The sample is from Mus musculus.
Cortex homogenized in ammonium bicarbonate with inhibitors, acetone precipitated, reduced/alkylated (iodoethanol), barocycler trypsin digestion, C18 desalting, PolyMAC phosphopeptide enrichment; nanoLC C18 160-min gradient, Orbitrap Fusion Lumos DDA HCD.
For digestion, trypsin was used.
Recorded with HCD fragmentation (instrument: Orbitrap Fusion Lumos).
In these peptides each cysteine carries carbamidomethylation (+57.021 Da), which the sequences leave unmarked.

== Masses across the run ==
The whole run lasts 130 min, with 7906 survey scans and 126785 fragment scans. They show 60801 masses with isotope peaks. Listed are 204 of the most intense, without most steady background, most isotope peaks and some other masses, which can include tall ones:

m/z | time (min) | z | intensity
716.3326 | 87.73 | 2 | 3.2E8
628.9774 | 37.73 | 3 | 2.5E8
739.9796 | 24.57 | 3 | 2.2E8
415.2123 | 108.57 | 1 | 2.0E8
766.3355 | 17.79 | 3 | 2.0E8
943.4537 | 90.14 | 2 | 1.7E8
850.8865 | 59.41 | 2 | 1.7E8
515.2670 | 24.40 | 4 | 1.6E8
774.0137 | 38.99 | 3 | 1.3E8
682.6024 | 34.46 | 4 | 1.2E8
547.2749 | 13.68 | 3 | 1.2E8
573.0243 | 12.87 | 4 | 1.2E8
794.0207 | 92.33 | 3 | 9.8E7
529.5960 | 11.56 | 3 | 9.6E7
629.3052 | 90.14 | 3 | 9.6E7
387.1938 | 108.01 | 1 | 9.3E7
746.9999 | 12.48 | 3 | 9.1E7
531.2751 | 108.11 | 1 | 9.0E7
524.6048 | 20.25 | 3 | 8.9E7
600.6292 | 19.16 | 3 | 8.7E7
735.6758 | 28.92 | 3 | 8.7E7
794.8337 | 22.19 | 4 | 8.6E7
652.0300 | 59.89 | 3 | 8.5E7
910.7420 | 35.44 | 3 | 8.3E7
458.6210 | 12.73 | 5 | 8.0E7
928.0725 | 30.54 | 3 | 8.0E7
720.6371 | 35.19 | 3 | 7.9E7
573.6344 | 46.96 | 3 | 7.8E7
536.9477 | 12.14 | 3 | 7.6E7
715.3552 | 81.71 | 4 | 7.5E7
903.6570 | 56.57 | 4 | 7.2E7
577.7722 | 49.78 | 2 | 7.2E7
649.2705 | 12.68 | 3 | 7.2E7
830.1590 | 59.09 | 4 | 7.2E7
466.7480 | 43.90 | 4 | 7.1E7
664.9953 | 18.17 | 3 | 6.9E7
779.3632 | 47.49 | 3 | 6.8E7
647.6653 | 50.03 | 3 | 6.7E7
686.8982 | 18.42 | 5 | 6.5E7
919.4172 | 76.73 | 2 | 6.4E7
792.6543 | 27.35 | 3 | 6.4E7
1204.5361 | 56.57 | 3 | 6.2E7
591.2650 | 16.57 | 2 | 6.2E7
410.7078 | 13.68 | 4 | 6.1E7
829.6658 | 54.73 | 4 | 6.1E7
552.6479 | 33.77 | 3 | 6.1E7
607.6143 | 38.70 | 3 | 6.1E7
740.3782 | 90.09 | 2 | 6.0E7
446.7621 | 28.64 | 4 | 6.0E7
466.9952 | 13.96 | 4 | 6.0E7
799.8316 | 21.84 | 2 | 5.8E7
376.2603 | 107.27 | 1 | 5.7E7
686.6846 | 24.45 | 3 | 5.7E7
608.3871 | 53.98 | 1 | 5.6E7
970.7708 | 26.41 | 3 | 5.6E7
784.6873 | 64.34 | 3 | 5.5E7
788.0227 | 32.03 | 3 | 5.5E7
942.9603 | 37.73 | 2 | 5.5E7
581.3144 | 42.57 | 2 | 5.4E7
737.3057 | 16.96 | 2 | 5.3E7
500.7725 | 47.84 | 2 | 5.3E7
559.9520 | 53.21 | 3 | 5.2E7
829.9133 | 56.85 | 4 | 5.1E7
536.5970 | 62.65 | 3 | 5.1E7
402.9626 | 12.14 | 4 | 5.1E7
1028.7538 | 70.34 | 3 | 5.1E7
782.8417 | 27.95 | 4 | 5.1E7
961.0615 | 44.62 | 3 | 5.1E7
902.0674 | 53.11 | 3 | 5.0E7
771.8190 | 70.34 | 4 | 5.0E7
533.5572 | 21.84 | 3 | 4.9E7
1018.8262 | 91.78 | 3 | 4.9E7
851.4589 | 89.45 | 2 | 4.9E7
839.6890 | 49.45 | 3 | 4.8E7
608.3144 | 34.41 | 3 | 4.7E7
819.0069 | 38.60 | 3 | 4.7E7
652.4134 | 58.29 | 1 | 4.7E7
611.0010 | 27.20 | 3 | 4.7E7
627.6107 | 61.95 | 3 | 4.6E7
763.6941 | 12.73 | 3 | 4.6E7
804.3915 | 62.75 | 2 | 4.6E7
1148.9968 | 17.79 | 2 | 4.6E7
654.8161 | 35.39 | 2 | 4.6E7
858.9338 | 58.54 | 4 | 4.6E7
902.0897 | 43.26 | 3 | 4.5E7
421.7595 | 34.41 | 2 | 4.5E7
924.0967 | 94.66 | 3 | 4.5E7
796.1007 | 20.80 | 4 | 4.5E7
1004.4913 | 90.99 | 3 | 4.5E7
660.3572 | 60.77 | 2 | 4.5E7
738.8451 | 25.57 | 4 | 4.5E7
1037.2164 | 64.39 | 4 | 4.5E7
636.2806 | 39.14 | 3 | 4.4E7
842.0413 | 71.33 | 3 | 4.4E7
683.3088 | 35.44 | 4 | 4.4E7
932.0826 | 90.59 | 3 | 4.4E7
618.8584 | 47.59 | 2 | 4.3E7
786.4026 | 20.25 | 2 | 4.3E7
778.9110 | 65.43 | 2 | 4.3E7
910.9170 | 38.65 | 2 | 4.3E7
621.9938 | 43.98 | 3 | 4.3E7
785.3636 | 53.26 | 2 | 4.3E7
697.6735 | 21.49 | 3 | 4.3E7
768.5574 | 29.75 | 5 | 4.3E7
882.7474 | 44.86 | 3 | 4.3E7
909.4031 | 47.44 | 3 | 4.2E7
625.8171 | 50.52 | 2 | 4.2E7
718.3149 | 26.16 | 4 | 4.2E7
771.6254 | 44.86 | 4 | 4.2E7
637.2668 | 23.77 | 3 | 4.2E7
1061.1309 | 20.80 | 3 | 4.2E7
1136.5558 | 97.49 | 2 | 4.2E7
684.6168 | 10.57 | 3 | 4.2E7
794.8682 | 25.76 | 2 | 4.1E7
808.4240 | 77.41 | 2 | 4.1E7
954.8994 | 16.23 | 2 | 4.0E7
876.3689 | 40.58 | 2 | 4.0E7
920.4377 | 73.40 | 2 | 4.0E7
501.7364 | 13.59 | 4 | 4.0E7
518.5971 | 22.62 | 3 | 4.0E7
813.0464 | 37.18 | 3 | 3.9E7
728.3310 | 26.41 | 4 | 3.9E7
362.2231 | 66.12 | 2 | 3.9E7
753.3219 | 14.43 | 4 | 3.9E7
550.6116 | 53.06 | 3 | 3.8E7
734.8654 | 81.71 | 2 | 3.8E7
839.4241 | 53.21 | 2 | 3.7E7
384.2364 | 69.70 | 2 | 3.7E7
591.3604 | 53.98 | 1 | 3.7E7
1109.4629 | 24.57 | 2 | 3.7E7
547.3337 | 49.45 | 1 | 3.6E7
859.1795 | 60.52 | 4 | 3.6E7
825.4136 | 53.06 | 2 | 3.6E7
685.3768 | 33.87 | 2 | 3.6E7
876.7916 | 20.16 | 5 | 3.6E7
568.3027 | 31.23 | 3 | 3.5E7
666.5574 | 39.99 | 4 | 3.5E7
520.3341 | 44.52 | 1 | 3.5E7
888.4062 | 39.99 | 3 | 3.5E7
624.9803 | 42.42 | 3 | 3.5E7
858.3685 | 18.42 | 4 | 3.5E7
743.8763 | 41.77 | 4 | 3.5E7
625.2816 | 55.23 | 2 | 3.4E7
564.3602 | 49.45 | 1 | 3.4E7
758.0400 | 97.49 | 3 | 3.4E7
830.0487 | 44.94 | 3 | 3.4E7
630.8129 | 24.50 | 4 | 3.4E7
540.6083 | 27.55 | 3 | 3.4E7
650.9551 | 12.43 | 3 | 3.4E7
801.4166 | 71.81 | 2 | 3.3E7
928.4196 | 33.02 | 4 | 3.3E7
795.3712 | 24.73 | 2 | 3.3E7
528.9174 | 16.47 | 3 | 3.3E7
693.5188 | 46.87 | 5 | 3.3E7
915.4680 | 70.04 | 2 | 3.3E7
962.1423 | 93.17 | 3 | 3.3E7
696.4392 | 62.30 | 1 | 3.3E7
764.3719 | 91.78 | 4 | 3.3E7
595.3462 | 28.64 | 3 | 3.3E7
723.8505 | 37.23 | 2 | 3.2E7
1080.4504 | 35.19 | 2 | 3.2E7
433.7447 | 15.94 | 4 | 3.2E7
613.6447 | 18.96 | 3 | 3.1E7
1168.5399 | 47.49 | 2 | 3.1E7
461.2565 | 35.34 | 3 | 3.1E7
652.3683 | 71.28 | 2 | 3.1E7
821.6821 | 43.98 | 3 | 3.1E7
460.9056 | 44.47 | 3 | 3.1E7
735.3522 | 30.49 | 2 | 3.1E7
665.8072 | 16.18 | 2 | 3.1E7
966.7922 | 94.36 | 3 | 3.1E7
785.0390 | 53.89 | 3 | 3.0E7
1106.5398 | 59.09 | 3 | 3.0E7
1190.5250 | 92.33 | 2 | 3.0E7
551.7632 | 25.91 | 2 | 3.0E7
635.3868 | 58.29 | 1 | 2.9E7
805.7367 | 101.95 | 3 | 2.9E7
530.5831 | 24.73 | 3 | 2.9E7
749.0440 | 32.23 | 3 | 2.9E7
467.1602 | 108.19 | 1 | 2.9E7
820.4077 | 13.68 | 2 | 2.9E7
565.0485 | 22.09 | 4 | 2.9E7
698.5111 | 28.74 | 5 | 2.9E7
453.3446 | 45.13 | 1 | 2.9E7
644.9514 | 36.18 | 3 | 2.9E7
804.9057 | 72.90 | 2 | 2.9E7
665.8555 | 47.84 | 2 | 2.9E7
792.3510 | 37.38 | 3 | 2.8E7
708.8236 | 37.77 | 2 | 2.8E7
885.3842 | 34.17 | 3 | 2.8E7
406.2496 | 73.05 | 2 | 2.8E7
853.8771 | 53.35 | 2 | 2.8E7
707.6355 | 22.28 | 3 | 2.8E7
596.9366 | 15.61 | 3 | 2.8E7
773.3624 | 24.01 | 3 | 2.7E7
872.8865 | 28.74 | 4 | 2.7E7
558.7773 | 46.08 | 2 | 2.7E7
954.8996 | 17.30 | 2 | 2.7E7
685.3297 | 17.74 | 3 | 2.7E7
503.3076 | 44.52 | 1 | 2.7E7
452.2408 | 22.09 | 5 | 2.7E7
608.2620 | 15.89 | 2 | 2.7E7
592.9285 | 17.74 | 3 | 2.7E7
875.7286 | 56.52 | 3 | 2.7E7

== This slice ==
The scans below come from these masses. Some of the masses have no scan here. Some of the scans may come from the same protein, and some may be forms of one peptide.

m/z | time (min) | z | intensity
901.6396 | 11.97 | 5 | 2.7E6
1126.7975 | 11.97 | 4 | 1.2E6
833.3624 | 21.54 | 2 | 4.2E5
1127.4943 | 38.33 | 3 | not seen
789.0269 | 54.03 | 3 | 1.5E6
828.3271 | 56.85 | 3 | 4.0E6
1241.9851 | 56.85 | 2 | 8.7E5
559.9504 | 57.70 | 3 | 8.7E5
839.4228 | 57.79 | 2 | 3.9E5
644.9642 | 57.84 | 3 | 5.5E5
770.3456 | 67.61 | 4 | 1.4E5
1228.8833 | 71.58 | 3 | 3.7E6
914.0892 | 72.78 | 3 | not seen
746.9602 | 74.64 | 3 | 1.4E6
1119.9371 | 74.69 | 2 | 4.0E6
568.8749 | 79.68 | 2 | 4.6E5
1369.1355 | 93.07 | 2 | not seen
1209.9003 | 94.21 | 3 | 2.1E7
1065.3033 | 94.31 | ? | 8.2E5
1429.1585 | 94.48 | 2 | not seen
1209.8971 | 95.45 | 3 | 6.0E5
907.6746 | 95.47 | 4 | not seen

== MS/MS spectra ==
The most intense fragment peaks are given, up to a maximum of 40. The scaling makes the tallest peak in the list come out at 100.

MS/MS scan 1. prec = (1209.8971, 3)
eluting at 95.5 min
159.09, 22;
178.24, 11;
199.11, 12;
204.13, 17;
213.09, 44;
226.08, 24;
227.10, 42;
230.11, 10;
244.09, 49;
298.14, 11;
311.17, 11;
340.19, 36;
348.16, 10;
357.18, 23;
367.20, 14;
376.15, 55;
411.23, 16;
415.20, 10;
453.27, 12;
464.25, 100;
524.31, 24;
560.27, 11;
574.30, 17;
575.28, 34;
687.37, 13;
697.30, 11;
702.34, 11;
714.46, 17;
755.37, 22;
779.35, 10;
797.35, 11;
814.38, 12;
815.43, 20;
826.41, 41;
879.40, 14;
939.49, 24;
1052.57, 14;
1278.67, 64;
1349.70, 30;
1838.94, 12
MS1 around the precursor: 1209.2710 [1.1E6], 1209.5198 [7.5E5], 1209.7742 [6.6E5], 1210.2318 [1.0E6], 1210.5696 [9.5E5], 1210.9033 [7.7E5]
Matched peaks:
- y2 +GK, 204.13
- y3 +Y, 367.20
- y4 +P, 464.25
- y6 +YQ, 755.37
- y7 +A, 826.41
- y8 +I, 939.49
- y9 +I, 1052.57
- y11 +PE, 1278.67
- y12 +A, 1349.70
- b2 +EN, 244.09
- b3 +I, 357.18
- b7, 814.38
- y5-NH3, 575.28
- b2-H2O, 226.08
- b6-H2O, 697.30
- b7-NH3, 797.35
- int. PE-CO, 199.11
- int. PD, 213.09
- int. PE, 227.10
- int. APE, 298.14
- int. PEI, 340.19
- int. PDY, 376.15
- int. IAPE, 411.23
- int. IWD, 415.20
- int. PEII, 453.27
- int. PEIIA, 524.31
- int. PDYIA, 560.27
- int. PEIIAY, 687.37
- Imm-W, 159.09
Top candidate: ENIWDGVTTKTFCGT(+79.97)PDYIAPEIIAYQPYGK
Probability correct: 50%
Also possible: ENIWDGVTTKTFCGTPDY(+79.97)IAPEIIAYQPYGK, 10%; ENIWDGVTTKT(+79.97)FCGTPDYIAPEIIAYQPYGK, 10%; ENIWDGVTT(+79.97)KTFCGTPDYIAPEIIAYQPYGK, 10%
Source protein: Isoform Beta-II of Protein kinase C beta type (Prkcb, P68404-2) (or a close relative), if the peptide is right

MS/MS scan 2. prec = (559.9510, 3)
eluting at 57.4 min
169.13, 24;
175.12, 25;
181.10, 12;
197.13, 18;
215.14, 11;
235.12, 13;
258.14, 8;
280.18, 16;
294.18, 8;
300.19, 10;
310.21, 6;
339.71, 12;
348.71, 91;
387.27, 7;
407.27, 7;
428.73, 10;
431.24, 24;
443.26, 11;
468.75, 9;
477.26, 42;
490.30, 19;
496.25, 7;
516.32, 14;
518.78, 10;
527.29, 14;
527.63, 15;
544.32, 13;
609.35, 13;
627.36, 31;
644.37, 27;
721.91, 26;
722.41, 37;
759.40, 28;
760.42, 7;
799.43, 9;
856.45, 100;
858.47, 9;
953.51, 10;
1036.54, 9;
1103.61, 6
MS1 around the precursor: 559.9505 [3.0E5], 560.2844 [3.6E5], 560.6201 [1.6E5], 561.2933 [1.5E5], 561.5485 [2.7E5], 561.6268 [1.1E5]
Matched peaks:
- y1 +R, 175.12
- y3 +VI, 387.27
- y4 +E, 516.32
- y5 +Q, 644.37
- y6 +D, 759.40
- y7 +P, 856.45
- y7^2+, 428.73
- y8 +P, 953.51
- y8^2+, 477.26
- b2 +HP, 235.12
- b4 +PV, 431.24
- b5 +L, 544.32
- y9-H3PO4, 1036.54
- y9-H3PO4^2+, 518.78
- y13-H3PO4^2+, 721.91
- b6-H3PO4, 627.36
- b9-H3PO4^2+, 468.75
- precursor-H3PO4^3+, 527.29
- int. PV-CO, 169.13
- int. PV, 197.13
- int. PPV, 294.18
- int. PVL, 310.21
- int. PPVL, 407.27
- precursor-H3PO4^3+ 13C, 527.63
- y13-H3PO4^2+ 13C, 722.41
Top candidate: HPPVLT(+79.97)PPDQEVIR
Probability correct: 99%
Also possible: -
Source protein: Isoform Beta-II of Protein kinase C beta type (Prkcb, P68404-2)

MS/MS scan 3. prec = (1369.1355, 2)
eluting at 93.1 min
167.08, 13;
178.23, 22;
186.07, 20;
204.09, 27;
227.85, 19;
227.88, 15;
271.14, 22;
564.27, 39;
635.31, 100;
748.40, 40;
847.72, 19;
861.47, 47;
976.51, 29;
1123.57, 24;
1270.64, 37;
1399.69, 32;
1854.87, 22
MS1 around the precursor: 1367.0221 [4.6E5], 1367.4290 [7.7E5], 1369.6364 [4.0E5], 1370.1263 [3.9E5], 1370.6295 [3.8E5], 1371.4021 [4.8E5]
Matched peaks:
- y5, 564.27
- y6 +A, 635.31
- y7 +I, 748.40
- y8 +L, 861.47
- y9 +D, 976.51
- y10 +F, 1123.57
- y11 +F, 1270.64
- y12 +E, 1399.69
- y16, 1854.87
- b3 +AAQ, 271.14
Top candidate: AAQSSVTAS(+79.97)PQTEEFFDLIASSQSR
Probability correct: 55%
Also possible: AAQSS(+79.97)VTASPQTEEFFDLIASSQSR, 10%; AAQS(+79.97)SVTASPQTEEFFDLIASSQSR, 10%; AAQSSVT(+79.97)ASPQTEEFFDLIASSQSR, 10%
Source protein: G-protein-signaling modulator 1 (Gpsm1, Q6IR34)

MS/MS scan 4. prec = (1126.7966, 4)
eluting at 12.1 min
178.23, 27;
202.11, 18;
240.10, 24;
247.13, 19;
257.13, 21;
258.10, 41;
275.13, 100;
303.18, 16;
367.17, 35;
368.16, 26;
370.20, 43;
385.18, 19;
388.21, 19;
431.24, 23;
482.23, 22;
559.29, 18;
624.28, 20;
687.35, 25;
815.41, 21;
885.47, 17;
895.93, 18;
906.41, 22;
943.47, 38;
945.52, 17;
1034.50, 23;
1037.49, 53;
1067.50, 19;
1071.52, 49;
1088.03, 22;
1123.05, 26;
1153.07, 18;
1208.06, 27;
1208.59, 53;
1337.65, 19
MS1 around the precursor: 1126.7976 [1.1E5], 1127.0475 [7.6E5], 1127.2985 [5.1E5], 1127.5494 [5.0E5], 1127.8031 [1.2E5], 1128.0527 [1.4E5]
Matched peaks:
- y2 +QR, 303.18
- y3 +Q, 431.24
- y4 +Q, 559.29
- y5 +Q, 687.35
- y6 +Q, 815.41
- y7 +Q, 943.47
- y8 +Q, 1071.52
- y9 +H, 1208.59
- y16^2+, 1037.49
- b2 +HH, 275.13
- b3 +L, 388.21
- b7, 885.47
- b14^2+, 895.93
- b17^2+ +QQQ, 1088.03
- b3-H2O, 370.20
- a2, 247.13
- int. QQ, 257.13
- int. QQQ, 385.18
- int. QQQP, 482.23
Top candidate: HHLLQQQQQQQHQQQQQQQPQQQQQQHQQQQQQQR
Probability correct: 90%
Also possible: -
Source protein: TBC1 domain family member 5 (Tbc1d5, Q80XQ2)

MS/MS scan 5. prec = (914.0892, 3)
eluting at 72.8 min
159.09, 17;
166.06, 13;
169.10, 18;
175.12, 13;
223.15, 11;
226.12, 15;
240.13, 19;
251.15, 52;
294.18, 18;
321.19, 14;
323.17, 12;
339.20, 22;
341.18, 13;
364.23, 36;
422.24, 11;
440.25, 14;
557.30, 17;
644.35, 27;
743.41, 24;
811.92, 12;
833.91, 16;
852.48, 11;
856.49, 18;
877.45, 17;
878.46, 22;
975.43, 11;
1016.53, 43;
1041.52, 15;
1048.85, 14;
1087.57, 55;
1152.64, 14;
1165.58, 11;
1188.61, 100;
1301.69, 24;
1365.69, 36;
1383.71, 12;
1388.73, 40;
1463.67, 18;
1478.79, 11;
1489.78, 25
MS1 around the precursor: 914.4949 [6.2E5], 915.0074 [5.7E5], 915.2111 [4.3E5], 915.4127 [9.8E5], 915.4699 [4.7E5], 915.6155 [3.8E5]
Matched peaks:
- y1 +R, 175.12
- b12, 1188.61
- b13^2+ +V, 644.35
- Imm-W, 159.09
Top candidate: ATHAVKGVTGHEVCNY(+79.97)FWNVDVR selected as M+1
Probability correct: 25%
Also possible: SSSCGDAELLGQAT(+79.97)LPVGSPSRPMSR, 20%
Source protein: Ceramide transfer protein (Cert1, Q9EQG9), if the peptide is right

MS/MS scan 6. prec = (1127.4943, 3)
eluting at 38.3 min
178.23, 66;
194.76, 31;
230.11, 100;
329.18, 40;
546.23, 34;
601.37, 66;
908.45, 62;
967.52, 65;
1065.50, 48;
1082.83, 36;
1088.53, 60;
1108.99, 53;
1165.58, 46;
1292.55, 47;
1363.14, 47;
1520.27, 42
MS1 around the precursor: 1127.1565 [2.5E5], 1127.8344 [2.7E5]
Matched peaks:
- y5, 601.37
- y9, 1065.50
- b3 +SAA, 230.11
- b4 +V, 329.18
- b9, 908.45
- y9-H3PO4, 967.52
- b21-H3PO4^2+, 1108.99
Top candidate: SAAVLEEHAQEDTAQETHLSS(+79.97)PAES(+79.97)PQKTK selected as M+1
Probability correct: 55%
Also possible: -
Source protein: Ankyrin repeat and sterile alpha motif domain-containing protein 1B (Anks1b, Q8BIZ1), if the peptide is right

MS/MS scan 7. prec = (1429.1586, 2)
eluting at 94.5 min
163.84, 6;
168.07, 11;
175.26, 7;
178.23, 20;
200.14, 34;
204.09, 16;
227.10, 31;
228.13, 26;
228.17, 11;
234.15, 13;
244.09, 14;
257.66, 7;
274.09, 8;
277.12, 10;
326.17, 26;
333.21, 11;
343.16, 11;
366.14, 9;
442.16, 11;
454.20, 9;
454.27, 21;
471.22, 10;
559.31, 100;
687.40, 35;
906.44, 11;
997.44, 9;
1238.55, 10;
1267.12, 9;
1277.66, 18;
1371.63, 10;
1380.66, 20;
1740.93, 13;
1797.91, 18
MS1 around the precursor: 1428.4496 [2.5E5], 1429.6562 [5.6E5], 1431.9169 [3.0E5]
Matched peaks:
- y2 +KS, 234.15
- y3 +V, 333.21
- y5 +PE, 559.31
- y6 +K, 687.40
- y11, 1277.66
- b2 +NI, 228.13
- b3 +D, 343.16
- b4 +Q, 471.22
- y16-NH3, 1797.91
- b4-NH3, 454.20
- a2, 200.14
- int. PE, 227.10
- int. VK, 228.17
- int. DQ, 244.09
- int. PEV, 326.17
- int. KPEV, 454.27
Top candidate: NIDQS(+79.97)EFEGFSFVNSEFLKPEVKS
Probability correct: 50%
Also possible: NIDQSEFEGFS(+79.97)FVNSEFLKPEVKS, 35%; NIDQSEFEGFSFVNS(+79.97)EFLKPEVKS, 5%
Source protein: Isoform Beta-II of Protein kinase C beta type (Prkcb, P68404-2)

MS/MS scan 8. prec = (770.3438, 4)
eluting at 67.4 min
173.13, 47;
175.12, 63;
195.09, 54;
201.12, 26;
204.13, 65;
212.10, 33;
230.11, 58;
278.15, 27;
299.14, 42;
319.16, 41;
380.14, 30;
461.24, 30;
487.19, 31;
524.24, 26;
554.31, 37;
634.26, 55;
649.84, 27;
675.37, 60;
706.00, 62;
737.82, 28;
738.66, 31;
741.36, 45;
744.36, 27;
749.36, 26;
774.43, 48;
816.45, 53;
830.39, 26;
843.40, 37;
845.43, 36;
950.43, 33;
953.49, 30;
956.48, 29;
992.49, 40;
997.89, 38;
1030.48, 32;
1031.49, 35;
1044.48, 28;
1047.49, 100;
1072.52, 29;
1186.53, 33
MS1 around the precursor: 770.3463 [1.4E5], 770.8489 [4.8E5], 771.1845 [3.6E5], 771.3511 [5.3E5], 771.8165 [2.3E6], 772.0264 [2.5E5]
Matched peaks:
- y1 +R, 175.12
- y6, 749.36
- y8 +NS, 950.43
- y9 +P, 1047.49
- y9^2+, 524.24
- b13^2+, 737.82
Top candidate: TGTWS(+79.97)PERGPPIDMPNSQPNSQSVEMR
Probability correct: 45%
Also possible: T(+79.97)GTWSPERGPPIDMPNSQPNSQSVEMR, 10%; TGT(+79.97)WSPERGPPIDMPNSQPNSQSVEMR, 10%
Source protein: Voltage-dependent P/Q-type calcium channel subunit alpha-1A (Cacna1a, P97445), if the peptide is right

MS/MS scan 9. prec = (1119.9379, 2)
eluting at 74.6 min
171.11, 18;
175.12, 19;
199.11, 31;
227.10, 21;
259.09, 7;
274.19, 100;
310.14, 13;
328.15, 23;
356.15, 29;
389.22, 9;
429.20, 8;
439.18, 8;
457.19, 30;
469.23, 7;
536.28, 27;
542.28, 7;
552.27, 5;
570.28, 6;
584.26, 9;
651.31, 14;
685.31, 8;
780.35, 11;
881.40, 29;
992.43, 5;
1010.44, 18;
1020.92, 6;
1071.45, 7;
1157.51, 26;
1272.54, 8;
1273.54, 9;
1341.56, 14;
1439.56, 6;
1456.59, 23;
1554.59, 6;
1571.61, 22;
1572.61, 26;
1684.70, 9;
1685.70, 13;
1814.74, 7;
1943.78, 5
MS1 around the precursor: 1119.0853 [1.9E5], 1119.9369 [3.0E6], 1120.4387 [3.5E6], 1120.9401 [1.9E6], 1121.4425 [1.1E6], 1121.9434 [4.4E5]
Matched peaks:
- y1 +R, 175.12
- y2 +V, 274.19
- y3 +D, 389.22
- y4 +F, 536.28
- y5 +D, 651.31
- y6 +E, 780.35
- y7 +T, 881.40
- y8 +E, 1010.44
- y9 +F, 1157.51
- y10 +D, 1272.54
- b2 +TP, 199.11
- b3 +E, 328.15
- b4 +E, 457.19
- b5 +L, 570.28
- b6 +D, 685.31
- y8-H2O, 992.43
- y11-H3PO4, 1341.56
- y12-H3PO4, 1456.59
- y13-H3PO4, 1571.61
- y14-H3PO4, 1684.70
- b3-H2O, 310.14
- b4-H2O, 439.18
- b5-H2O, 552.27
- a2, 171.11
- a4, 429.20
- a5, 542.28
- int. PE, 227.10
- int. EE, 259.09
- int. PEE, 356.15
- int. PEEL, 469.23
- int. PEELD, 584.26
- y10 13C, 1273.54
- y13-H3PO4 13C, 1572.61
- y14-H3PO4 13C, 1685.70
Top candidate: TPEELDDS(+79.97)DFETEDFDVR
Probability correct: 99%
Also possible: -
Source protein: Catenin alpha-1 (Ctnna1, P26231)

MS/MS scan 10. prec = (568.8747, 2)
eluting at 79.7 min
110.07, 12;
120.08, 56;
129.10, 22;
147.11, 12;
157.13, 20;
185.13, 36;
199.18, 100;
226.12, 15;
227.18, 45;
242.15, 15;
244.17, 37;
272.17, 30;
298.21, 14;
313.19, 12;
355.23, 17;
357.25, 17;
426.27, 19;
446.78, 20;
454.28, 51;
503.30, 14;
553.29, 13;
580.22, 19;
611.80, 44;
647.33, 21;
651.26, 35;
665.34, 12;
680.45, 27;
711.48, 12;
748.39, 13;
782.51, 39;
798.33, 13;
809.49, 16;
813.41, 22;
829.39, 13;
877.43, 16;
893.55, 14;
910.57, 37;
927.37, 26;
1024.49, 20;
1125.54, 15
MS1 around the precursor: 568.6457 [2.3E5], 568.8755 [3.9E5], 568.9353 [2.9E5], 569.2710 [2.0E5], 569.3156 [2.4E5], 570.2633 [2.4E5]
Matched peaks:
- y1 +K, 147.11
- y2 +P, 244.17
- y3 +L, 357.25
- y6 +IQL, 711.48
- y7 +A, 782.51
- y8 +Q, 910.57
- b2 +IL, 227.18
- b3 +Q, 355.23
- b4 +A, 426.27
- y1-H2O, 129.10
- y8-NH3, 893.55
- a2, 199.18
- int. LQA, 313.19
Top candidate: ILQAIQLLPK
Probability correct: 99%
Also possible: -
Source protein: Ankyrin repeat and sterile alpha motif domain-containing protein 1B (Anks1b, Q8BIZ1)

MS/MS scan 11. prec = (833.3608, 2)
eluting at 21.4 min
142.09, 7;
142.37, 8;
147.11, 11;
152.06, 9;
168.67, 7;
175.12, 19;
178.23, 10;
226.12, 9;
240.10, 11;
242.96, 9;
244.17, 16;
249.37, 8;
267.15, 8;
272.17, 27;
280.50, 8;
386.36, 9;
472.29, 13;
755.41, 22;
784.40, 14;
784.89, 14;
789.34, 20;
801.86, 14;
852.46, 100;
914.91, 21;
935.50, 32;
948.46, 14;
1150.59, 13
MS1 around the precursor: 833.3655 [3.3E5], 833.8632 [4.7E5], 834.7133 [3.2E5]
Matched peaks:
- y1 +R, 175.12
- y2 +P, 272.17
- y4 +TV, 472.29
- y7 +PGE, 755.41
- y8 +P, 852.46
- y9-H3PO4, 935.50
- y11-H3PO4, 1150.59
Top candidate: SNDTSQT(+79.97)PPGETVPR
Probability correct: 95%
Also possible: -
Source protein: Calpastatin (Cast, P51125)

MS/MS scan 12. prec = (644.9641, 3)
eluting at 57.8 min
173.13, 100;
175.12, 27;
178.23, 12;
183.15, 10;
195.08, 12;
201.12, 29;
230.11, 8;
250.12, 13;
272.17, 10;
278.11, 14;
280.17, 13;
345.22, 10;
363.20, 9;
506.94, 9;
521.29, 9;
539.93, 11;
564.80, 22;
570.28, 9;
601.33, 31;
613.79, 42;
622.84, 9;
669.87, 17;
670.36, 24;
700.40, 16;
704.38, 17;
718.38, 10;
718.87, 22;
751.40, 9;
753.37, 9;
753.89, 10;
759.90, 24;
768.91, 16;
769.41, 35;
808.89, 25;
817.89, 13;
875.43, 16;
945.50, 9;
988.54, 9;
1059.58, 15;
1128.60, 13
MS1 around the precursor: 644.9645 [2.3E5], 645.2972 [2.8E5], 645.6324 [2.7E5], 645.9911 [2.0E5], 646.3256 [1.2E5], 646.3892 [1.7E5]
Matched peaks:
- y1 +R, 175.12
- y5, 601.33
- y10^2+, 570.28
- y11^2+ +S, 613.79
- y13^2+ +PL, 718.87
- b2 +SL, 201.12
- y6-H3PO4, 670.36
- y10-H3PO4^2+, 521.29
- y11-H3PO4, 1128.60
- y11-H3PO4^2+, 564.80
- y13-H3PO4^2+, 669.87
- y14-H3PO4^2+, 753.37
- y15-H3PO4^2+, 817.89
- a2, 173.13
Top candidate: SLES(+79.97)PLSSGKVS(+79.97)PESIR
Probability correct: 99%
Also possible: -
Source protein: Protein turtle homolog B (Igsf9b, E9PZ19)

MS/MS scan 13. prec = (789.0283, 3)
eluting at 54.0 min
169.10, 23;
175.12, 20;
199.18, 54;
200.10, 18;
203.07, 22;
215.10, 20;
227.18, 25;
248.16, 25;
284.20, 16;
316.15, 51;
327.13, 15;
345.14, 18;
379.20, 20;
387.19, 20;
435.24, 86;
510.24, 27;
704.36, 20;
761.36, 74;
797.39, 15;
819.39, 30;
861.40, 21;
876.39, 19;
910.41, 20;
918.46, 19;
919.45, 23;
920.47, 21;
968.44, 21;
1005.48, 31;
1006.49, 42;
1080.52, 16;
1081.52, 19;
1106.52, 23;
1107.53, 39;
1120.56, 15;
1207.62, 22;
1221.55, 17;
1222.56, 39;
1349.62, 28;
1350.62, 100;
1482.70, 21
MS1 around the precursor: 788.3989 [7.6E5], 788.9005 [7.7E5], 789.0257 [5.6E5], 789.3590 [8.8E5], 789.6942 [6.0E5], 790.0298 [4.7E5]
Matched peaks:
- y2 +TK, 248.16
- y3 +M, 379.20
- y4 +M, 510.24
- b2 +SD, 203.07
- b3 +I, 316.15
- b4 +A, 387.19
- y8-H3PO4, 920.47
- y11-H3PO4, 1207.62
- y14-H3PO4, 1482.70
Top candidate: SDIAAAQQSGMSLSNS(+79.97)KVMMTK
Probability correct: 70%
Also possible: SDIAAAQQSGMSLS(+79.97)NSKVMMTK, 10%
Source protein: Septin 8 (Septin8, B1AQZ0)
Likely interfering peptide: ILGADTSVDLEETGR, charge 2, m/z 788.40; its peaks: y1 175.12, b2 227.18, b3 284.20, y6 704.36, y7 819.39, y8 918.46, y9 1005.48, y13 1349.62

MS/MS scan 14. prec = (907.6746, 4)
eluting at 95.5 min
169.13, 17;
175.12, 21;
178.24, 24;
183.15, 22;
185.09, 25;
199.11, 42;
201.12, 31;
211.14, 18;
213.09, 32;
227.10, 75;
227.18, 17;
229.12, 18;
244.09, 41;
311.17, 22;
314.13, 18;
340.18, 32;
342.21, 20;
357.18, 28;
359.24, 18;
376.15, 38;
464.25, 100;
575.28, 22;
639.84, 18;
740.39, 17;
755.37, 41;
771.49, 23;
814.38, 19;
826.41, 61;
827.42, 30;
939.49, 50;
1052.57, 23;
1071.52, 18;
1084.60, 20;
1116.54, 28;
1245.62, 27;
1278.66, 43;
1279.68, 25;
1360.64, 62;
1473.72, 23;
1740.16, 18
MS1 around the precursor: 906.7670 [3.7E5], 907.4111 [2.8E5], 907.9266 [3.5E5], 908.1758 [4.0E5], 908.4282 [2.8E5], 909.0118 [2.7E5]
Matched peaks:
- y4, 464.25
- y6 +YQ, 755.37
- y7 +A, 826.41
- y8 +I, 939.49
- y9 +I, 1052.57
- y11 +PE, 1278.66
- y11^2+, 639.84
- b2 +EN, 244.09
- b3 +I, 357.18
- b7, 814.38
- b11, 1245.62
- y5-NH3, 575.28
- int. PEI, 340.18
- int. PDY, 376.15
Top candidate: ENIWDGVTTKTFCGT(+79.97)PDYIAPEIIAYQPYGK
Probability correct: 45%
Also possible: ENIWDGVTTKTFCGTPDY(+79.97)IAPEIIAYQPYGK, 30%; ENIWDGVTTKT(+79.97)FCGTPDYIAPEIIAYQPYGK, 5%
Source protein: Isoform Beta-II of Protein kinase C beta type (Prkcb, P68404-2) (or a close relative), if the peptide is right

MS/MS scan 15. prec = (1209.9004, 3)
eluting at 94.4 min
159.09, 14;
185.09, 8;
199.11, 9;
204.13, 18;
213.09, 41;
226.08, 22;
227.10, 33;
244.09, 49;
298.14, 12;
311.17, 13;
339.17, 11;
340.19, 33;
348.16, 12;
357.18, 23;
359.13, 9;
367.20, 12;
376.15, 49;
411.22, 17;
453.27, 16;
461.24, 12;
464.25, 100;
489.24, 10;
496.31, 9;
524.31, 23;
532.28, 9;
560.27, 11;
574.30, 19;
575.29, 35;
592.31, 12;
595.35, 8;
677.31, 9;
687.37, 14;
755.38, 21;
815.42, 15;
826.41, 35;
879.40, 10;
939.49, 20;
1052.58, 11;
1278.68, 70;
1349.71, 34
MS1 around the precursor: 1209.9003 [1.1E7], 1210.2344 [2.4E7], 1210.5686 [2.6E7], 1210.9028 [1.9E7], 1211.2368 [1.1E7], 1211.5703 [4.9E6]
Matched peaks:
- y2 +GK, 204.13
- y3 +Y, 367.20
- y4 +P, 464.25
- y5 +Q, 592.31
- y6 +Y, 755.38
- y7 +A, 826.41
- y8 +I, 939.49
- y9 +I, 1052.58
- y11 +PE, 1278.68
- y12 +A, 1349.71
- b2 +EN, 244.09
- b3 +I, 357.18
- y5-NH3, 575.29
- b2-H2O, 226.08
- b3-H2O, 339.17
- int. PD-CO, 185.09
- int. PE-CO, 199.11
- int. PD, 213.09
- int. PE, 227.10
- int. APE, 298.14
- int. PEI, 340.19
- int. WDG, 359.13
- int. PDY, 376.15
- int. IAPE, 411.22
- int. PEII, 453.27
- int. PDYI, 489.24
- int. PEIIA, 524.31
- int. PDYIA, 560.27
- int. PEIIAY, 687.37
- Imm-W, 159.09
Top candidate: ENIWDGVTTKTFCGT(+79.97)PDYIAPEIIAYQPYGK
Probability correct: 50%
Also possible: ENIWDGVT(+79.97)TKTFCGTPDYIAPEIIAYQPYGK, 15%; ENIWDGVTT(+79.97)KTFCGTPDYIAPEIIAYQPYGK, 10%; ENIWDGVTTKT(+79.97)FCGTPDYIAPEIIAYQPYGK, 10%
Source protein: Isoform Beta-II of Protein kinase C beta type (Prkcb, P68404-2) (or a close relative)

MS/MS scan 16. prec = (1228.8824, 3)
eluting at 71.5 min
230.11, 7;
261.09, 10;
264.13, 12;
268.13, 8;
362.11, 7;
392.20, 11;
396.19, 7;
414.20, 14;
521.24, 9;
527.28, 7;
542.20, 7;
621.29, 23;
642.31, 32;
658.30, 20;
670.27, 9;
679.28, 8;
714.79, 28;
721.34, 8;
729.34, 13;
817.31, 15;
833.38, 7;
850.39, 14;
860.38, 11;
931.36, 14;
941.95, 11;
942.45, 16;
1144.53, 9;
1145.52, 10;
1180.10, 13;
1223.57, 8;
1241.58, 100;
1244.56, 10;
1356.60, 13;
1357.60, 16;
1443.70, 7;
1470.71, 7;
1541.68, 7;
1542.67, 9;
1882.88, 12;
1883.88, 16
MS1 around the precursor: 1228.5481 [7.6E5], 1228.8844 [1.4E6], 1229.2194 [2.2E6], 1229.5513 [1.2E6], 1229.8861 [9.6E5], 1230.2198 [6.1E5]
Matched peaks:
- y4, 392.20
- y5 +E, 521.24
- y6 +H, 658.30
- y7 +A, 729.34
- y8 +M, 860.38
- y12, 1144.53
- y13 +P, 1241.58
- y13^2+, 621.29
- y14 +D, 1356.60
- y19, 1882.88
- y19^2+, 941.95
- b2 +ME, 261.09
- y13-H2O, 1223.57
- int. TQ, 230.11
- int. PPS(+79.97), 362.11
- int. PSTQ, 414.20
- int. PSTQL, 527.28
- int. PSTQLD, 642.31
- y19^2+ 13C, 942.45
- y12 13C, 1145.52
- y14 13C, 1357.60
- y19 13C, 1883.88
Top candidate: MEPPS(+79.97)PTQEGGPSQNALPSTQLDPGGGLMAHEGGMK selected as M+1
Probability correct: 60%
Also possible: MEPPSPTQEGGPS(+79.97)QNALPSTQLDPGGGLMAHEGGMK selected as M+1, 15%; MEPPSPT(+79.97)QEGGPSQNALPSTQLDPGGGLMAHEGGMK selected as M+1, 10%
Source protein: Voltage-dependent P/Q-type calcium channel subunit alpha-1A (Cacna1a, P97445)

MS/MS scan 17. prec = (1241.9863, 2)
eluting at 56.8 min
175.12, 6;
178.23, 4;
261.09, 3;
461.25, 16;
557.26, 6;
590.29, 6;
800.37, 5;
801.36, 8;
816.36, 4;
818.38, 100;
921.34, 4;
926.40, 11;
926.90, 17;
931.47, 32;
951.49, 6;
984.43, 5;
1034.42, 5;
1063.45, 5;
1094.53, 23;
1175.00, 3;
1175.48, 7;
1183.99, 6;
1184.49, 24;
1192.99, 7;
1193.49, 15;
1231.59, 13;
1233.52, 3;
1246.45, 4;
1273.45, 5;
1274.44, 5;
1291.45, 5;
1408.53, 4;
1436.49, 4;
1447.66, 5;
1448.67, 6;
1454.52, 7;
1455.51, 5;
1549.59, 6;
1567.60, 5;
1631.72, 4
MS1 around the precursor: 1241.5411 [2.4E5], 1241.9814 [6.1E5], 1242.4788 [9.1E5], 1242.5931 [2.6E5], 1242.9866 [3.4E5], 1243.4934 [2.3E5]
Matched peaks:
- y1 +R, 175.12
- y4 +GQT, 461.25
- y5 +E, 590.29
- y7 +PM, 818.38
- y8 +L, 931.47
- y9 +Y, 1094.53
- y10 +H, 1231.59
- y12 +SE, 1447.66
- b2 +EM, 261.09
- y7-H2O, 800.37
- y7-NH3, 801.36
- y14-H3PO4, 1631.72
- y14-H3PO4^2+, 816.36
- y16-H3PO4^2+, 926.40
- b12-H3PO4, 1291.45
- b13-H3PO4, 1454.52
- b14-H3PO4, 1567.60
- precursor-H3PO4^2+, 1192.99
- y16-H3PO4^2+ 13C, 926.90
- precursor-H3PO4^2+ 13C, 1193.49
- y12 13C, 1448.67
Top candidate: EMGTDGYS(+79.97)DSEHYLPMEGQTR
Probability correct: 98%
Also possible: -
Source protein: Voltage-dependent P/Q-type calcium channel subunit alpha-1A (Cacna1a, P97445)

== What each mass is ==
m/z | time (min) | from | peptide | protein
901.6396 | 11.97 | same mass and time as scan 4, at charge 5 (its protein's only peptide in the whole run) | HHLLQQQQQQQHQQQQQQQPQQQQQQHQQQQQQQR | Tbc1d5 (rests on one peptide)
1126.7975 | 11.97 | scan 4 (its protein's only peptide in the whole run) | HHLLQQQQQQQHQQQQQQQPQQQQQQHQQQQQQQR | Tbc1d5 (rests on one peptide)
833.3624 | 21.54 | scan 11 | SNDTSQT(+79.97)PPGETVPR | Cast
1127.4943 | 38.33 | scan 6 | SAAVLEEHAQEDTAQETHLSS(+79.97)PAES(+79.97)PQKTK selected as M+1 (uncertain) | Anks1b, if the peptide is right
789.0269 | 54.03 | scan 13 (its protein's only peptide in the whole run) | SDIAAAQQSGMSLSNS(+79.97)KVMMTK (site uncertain) | Septin8 (rests on one peptide)
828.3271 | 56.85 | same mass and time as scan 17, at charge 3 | EMGTDGYS(+79.97)DSEHYLPMEGQTR | Cacna1a
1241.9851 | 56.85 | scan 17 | EMGTDGYS(+79.97)DSEHYLPMEGQTR | Cacna1a
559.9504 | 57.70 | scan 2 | HPPVLT(+79.97)PPDQEVIR | Prkcb
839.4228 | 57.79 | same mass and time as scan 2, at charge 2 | HPPVLT(+79.97)PPDQEVIR | Prkcb
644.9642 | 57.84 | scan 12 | SLES(+79.97)PLSSGKVS(+79.97)PESIR | Igsf9b
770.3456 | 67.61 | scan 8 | TGTWS(+79.97)PERGPPIDMPNSQPNSQSVEMR (only a guess) | Cacna1a, if the peptide is right
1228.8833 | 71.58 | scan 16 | MEPPS(+79.97)PTQEGGPSQNALPSTQLDPGGGLMAHEGGMK selected as M+1 (site uncertain) | Cacna1a
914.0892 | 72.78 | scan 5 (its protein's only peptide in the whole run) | ATHAVKGVTGHEVCNY(+79.97)FWNVDVR selected as M+1 (only a guess) | Cert1, if the peptide is right (rests on one peptide)
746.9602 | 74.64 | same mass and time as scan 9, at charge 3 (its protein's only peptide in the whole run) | TPEELDDS(+79.97)DFETEDFDVR | Ctnna1 (rests on one peptide)
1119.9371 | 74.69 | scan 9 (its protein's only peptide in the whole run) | TPEELDDS(+79.97)DFETEDFDVR | Ctnna1 (rests on one peptide)
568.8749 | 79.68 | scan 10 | ILQAIQLLPK | Anks1b
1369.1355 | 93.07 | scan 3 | AAQSSVTAS(+79.97)PQTEEFFDLIASSQSR (site uncertain) | Gpsm1
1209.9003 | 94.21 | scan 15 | ENIWDGVTTKTFCGT(+79.97)PDYIAPEIIAYQPYGK (site uncertain) | Prkcb (or a close relative)
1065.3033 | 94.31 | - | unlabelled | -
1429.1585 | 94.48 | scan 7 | NIDQS(+79.97)EFEGFSFVNSEFLKPEVKS (site uncertain) | Prkcb
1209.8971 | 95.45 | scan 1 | ENIWDGVTTKTFCGT(+79.97)PDYIAPEIIAYQPYGK (uncertain) | Prkcb (or a close relative), if the peptide is right
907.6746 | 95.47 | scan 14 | ENIWDGVTTKTFCGT(+79.97)PDYIAPEIIAYQPYGK (only a guess) | Prkcb (or a close relative), if the peptide is right

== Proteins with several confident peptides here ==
- Scans 2, 7 and 15: 3 peptides of Isoform Beta-II of Protein kinase C beta type (Prkcb, P68404-2). These scans cover residues 490-520 and 636-673 of its 673 residues. 1 of the peptides could also come from a close relative. Scans 1 and 14 may belong here too.
- Scans 16 and 17: 2 peptides of Voltage-dependent P/Q-type calcium channel subunit alpha-1A (Cacna1a, P97445). These scans cover residues 1942-1977 and 2021-2041 of its 2368 residues. Scan 8 may belong here too.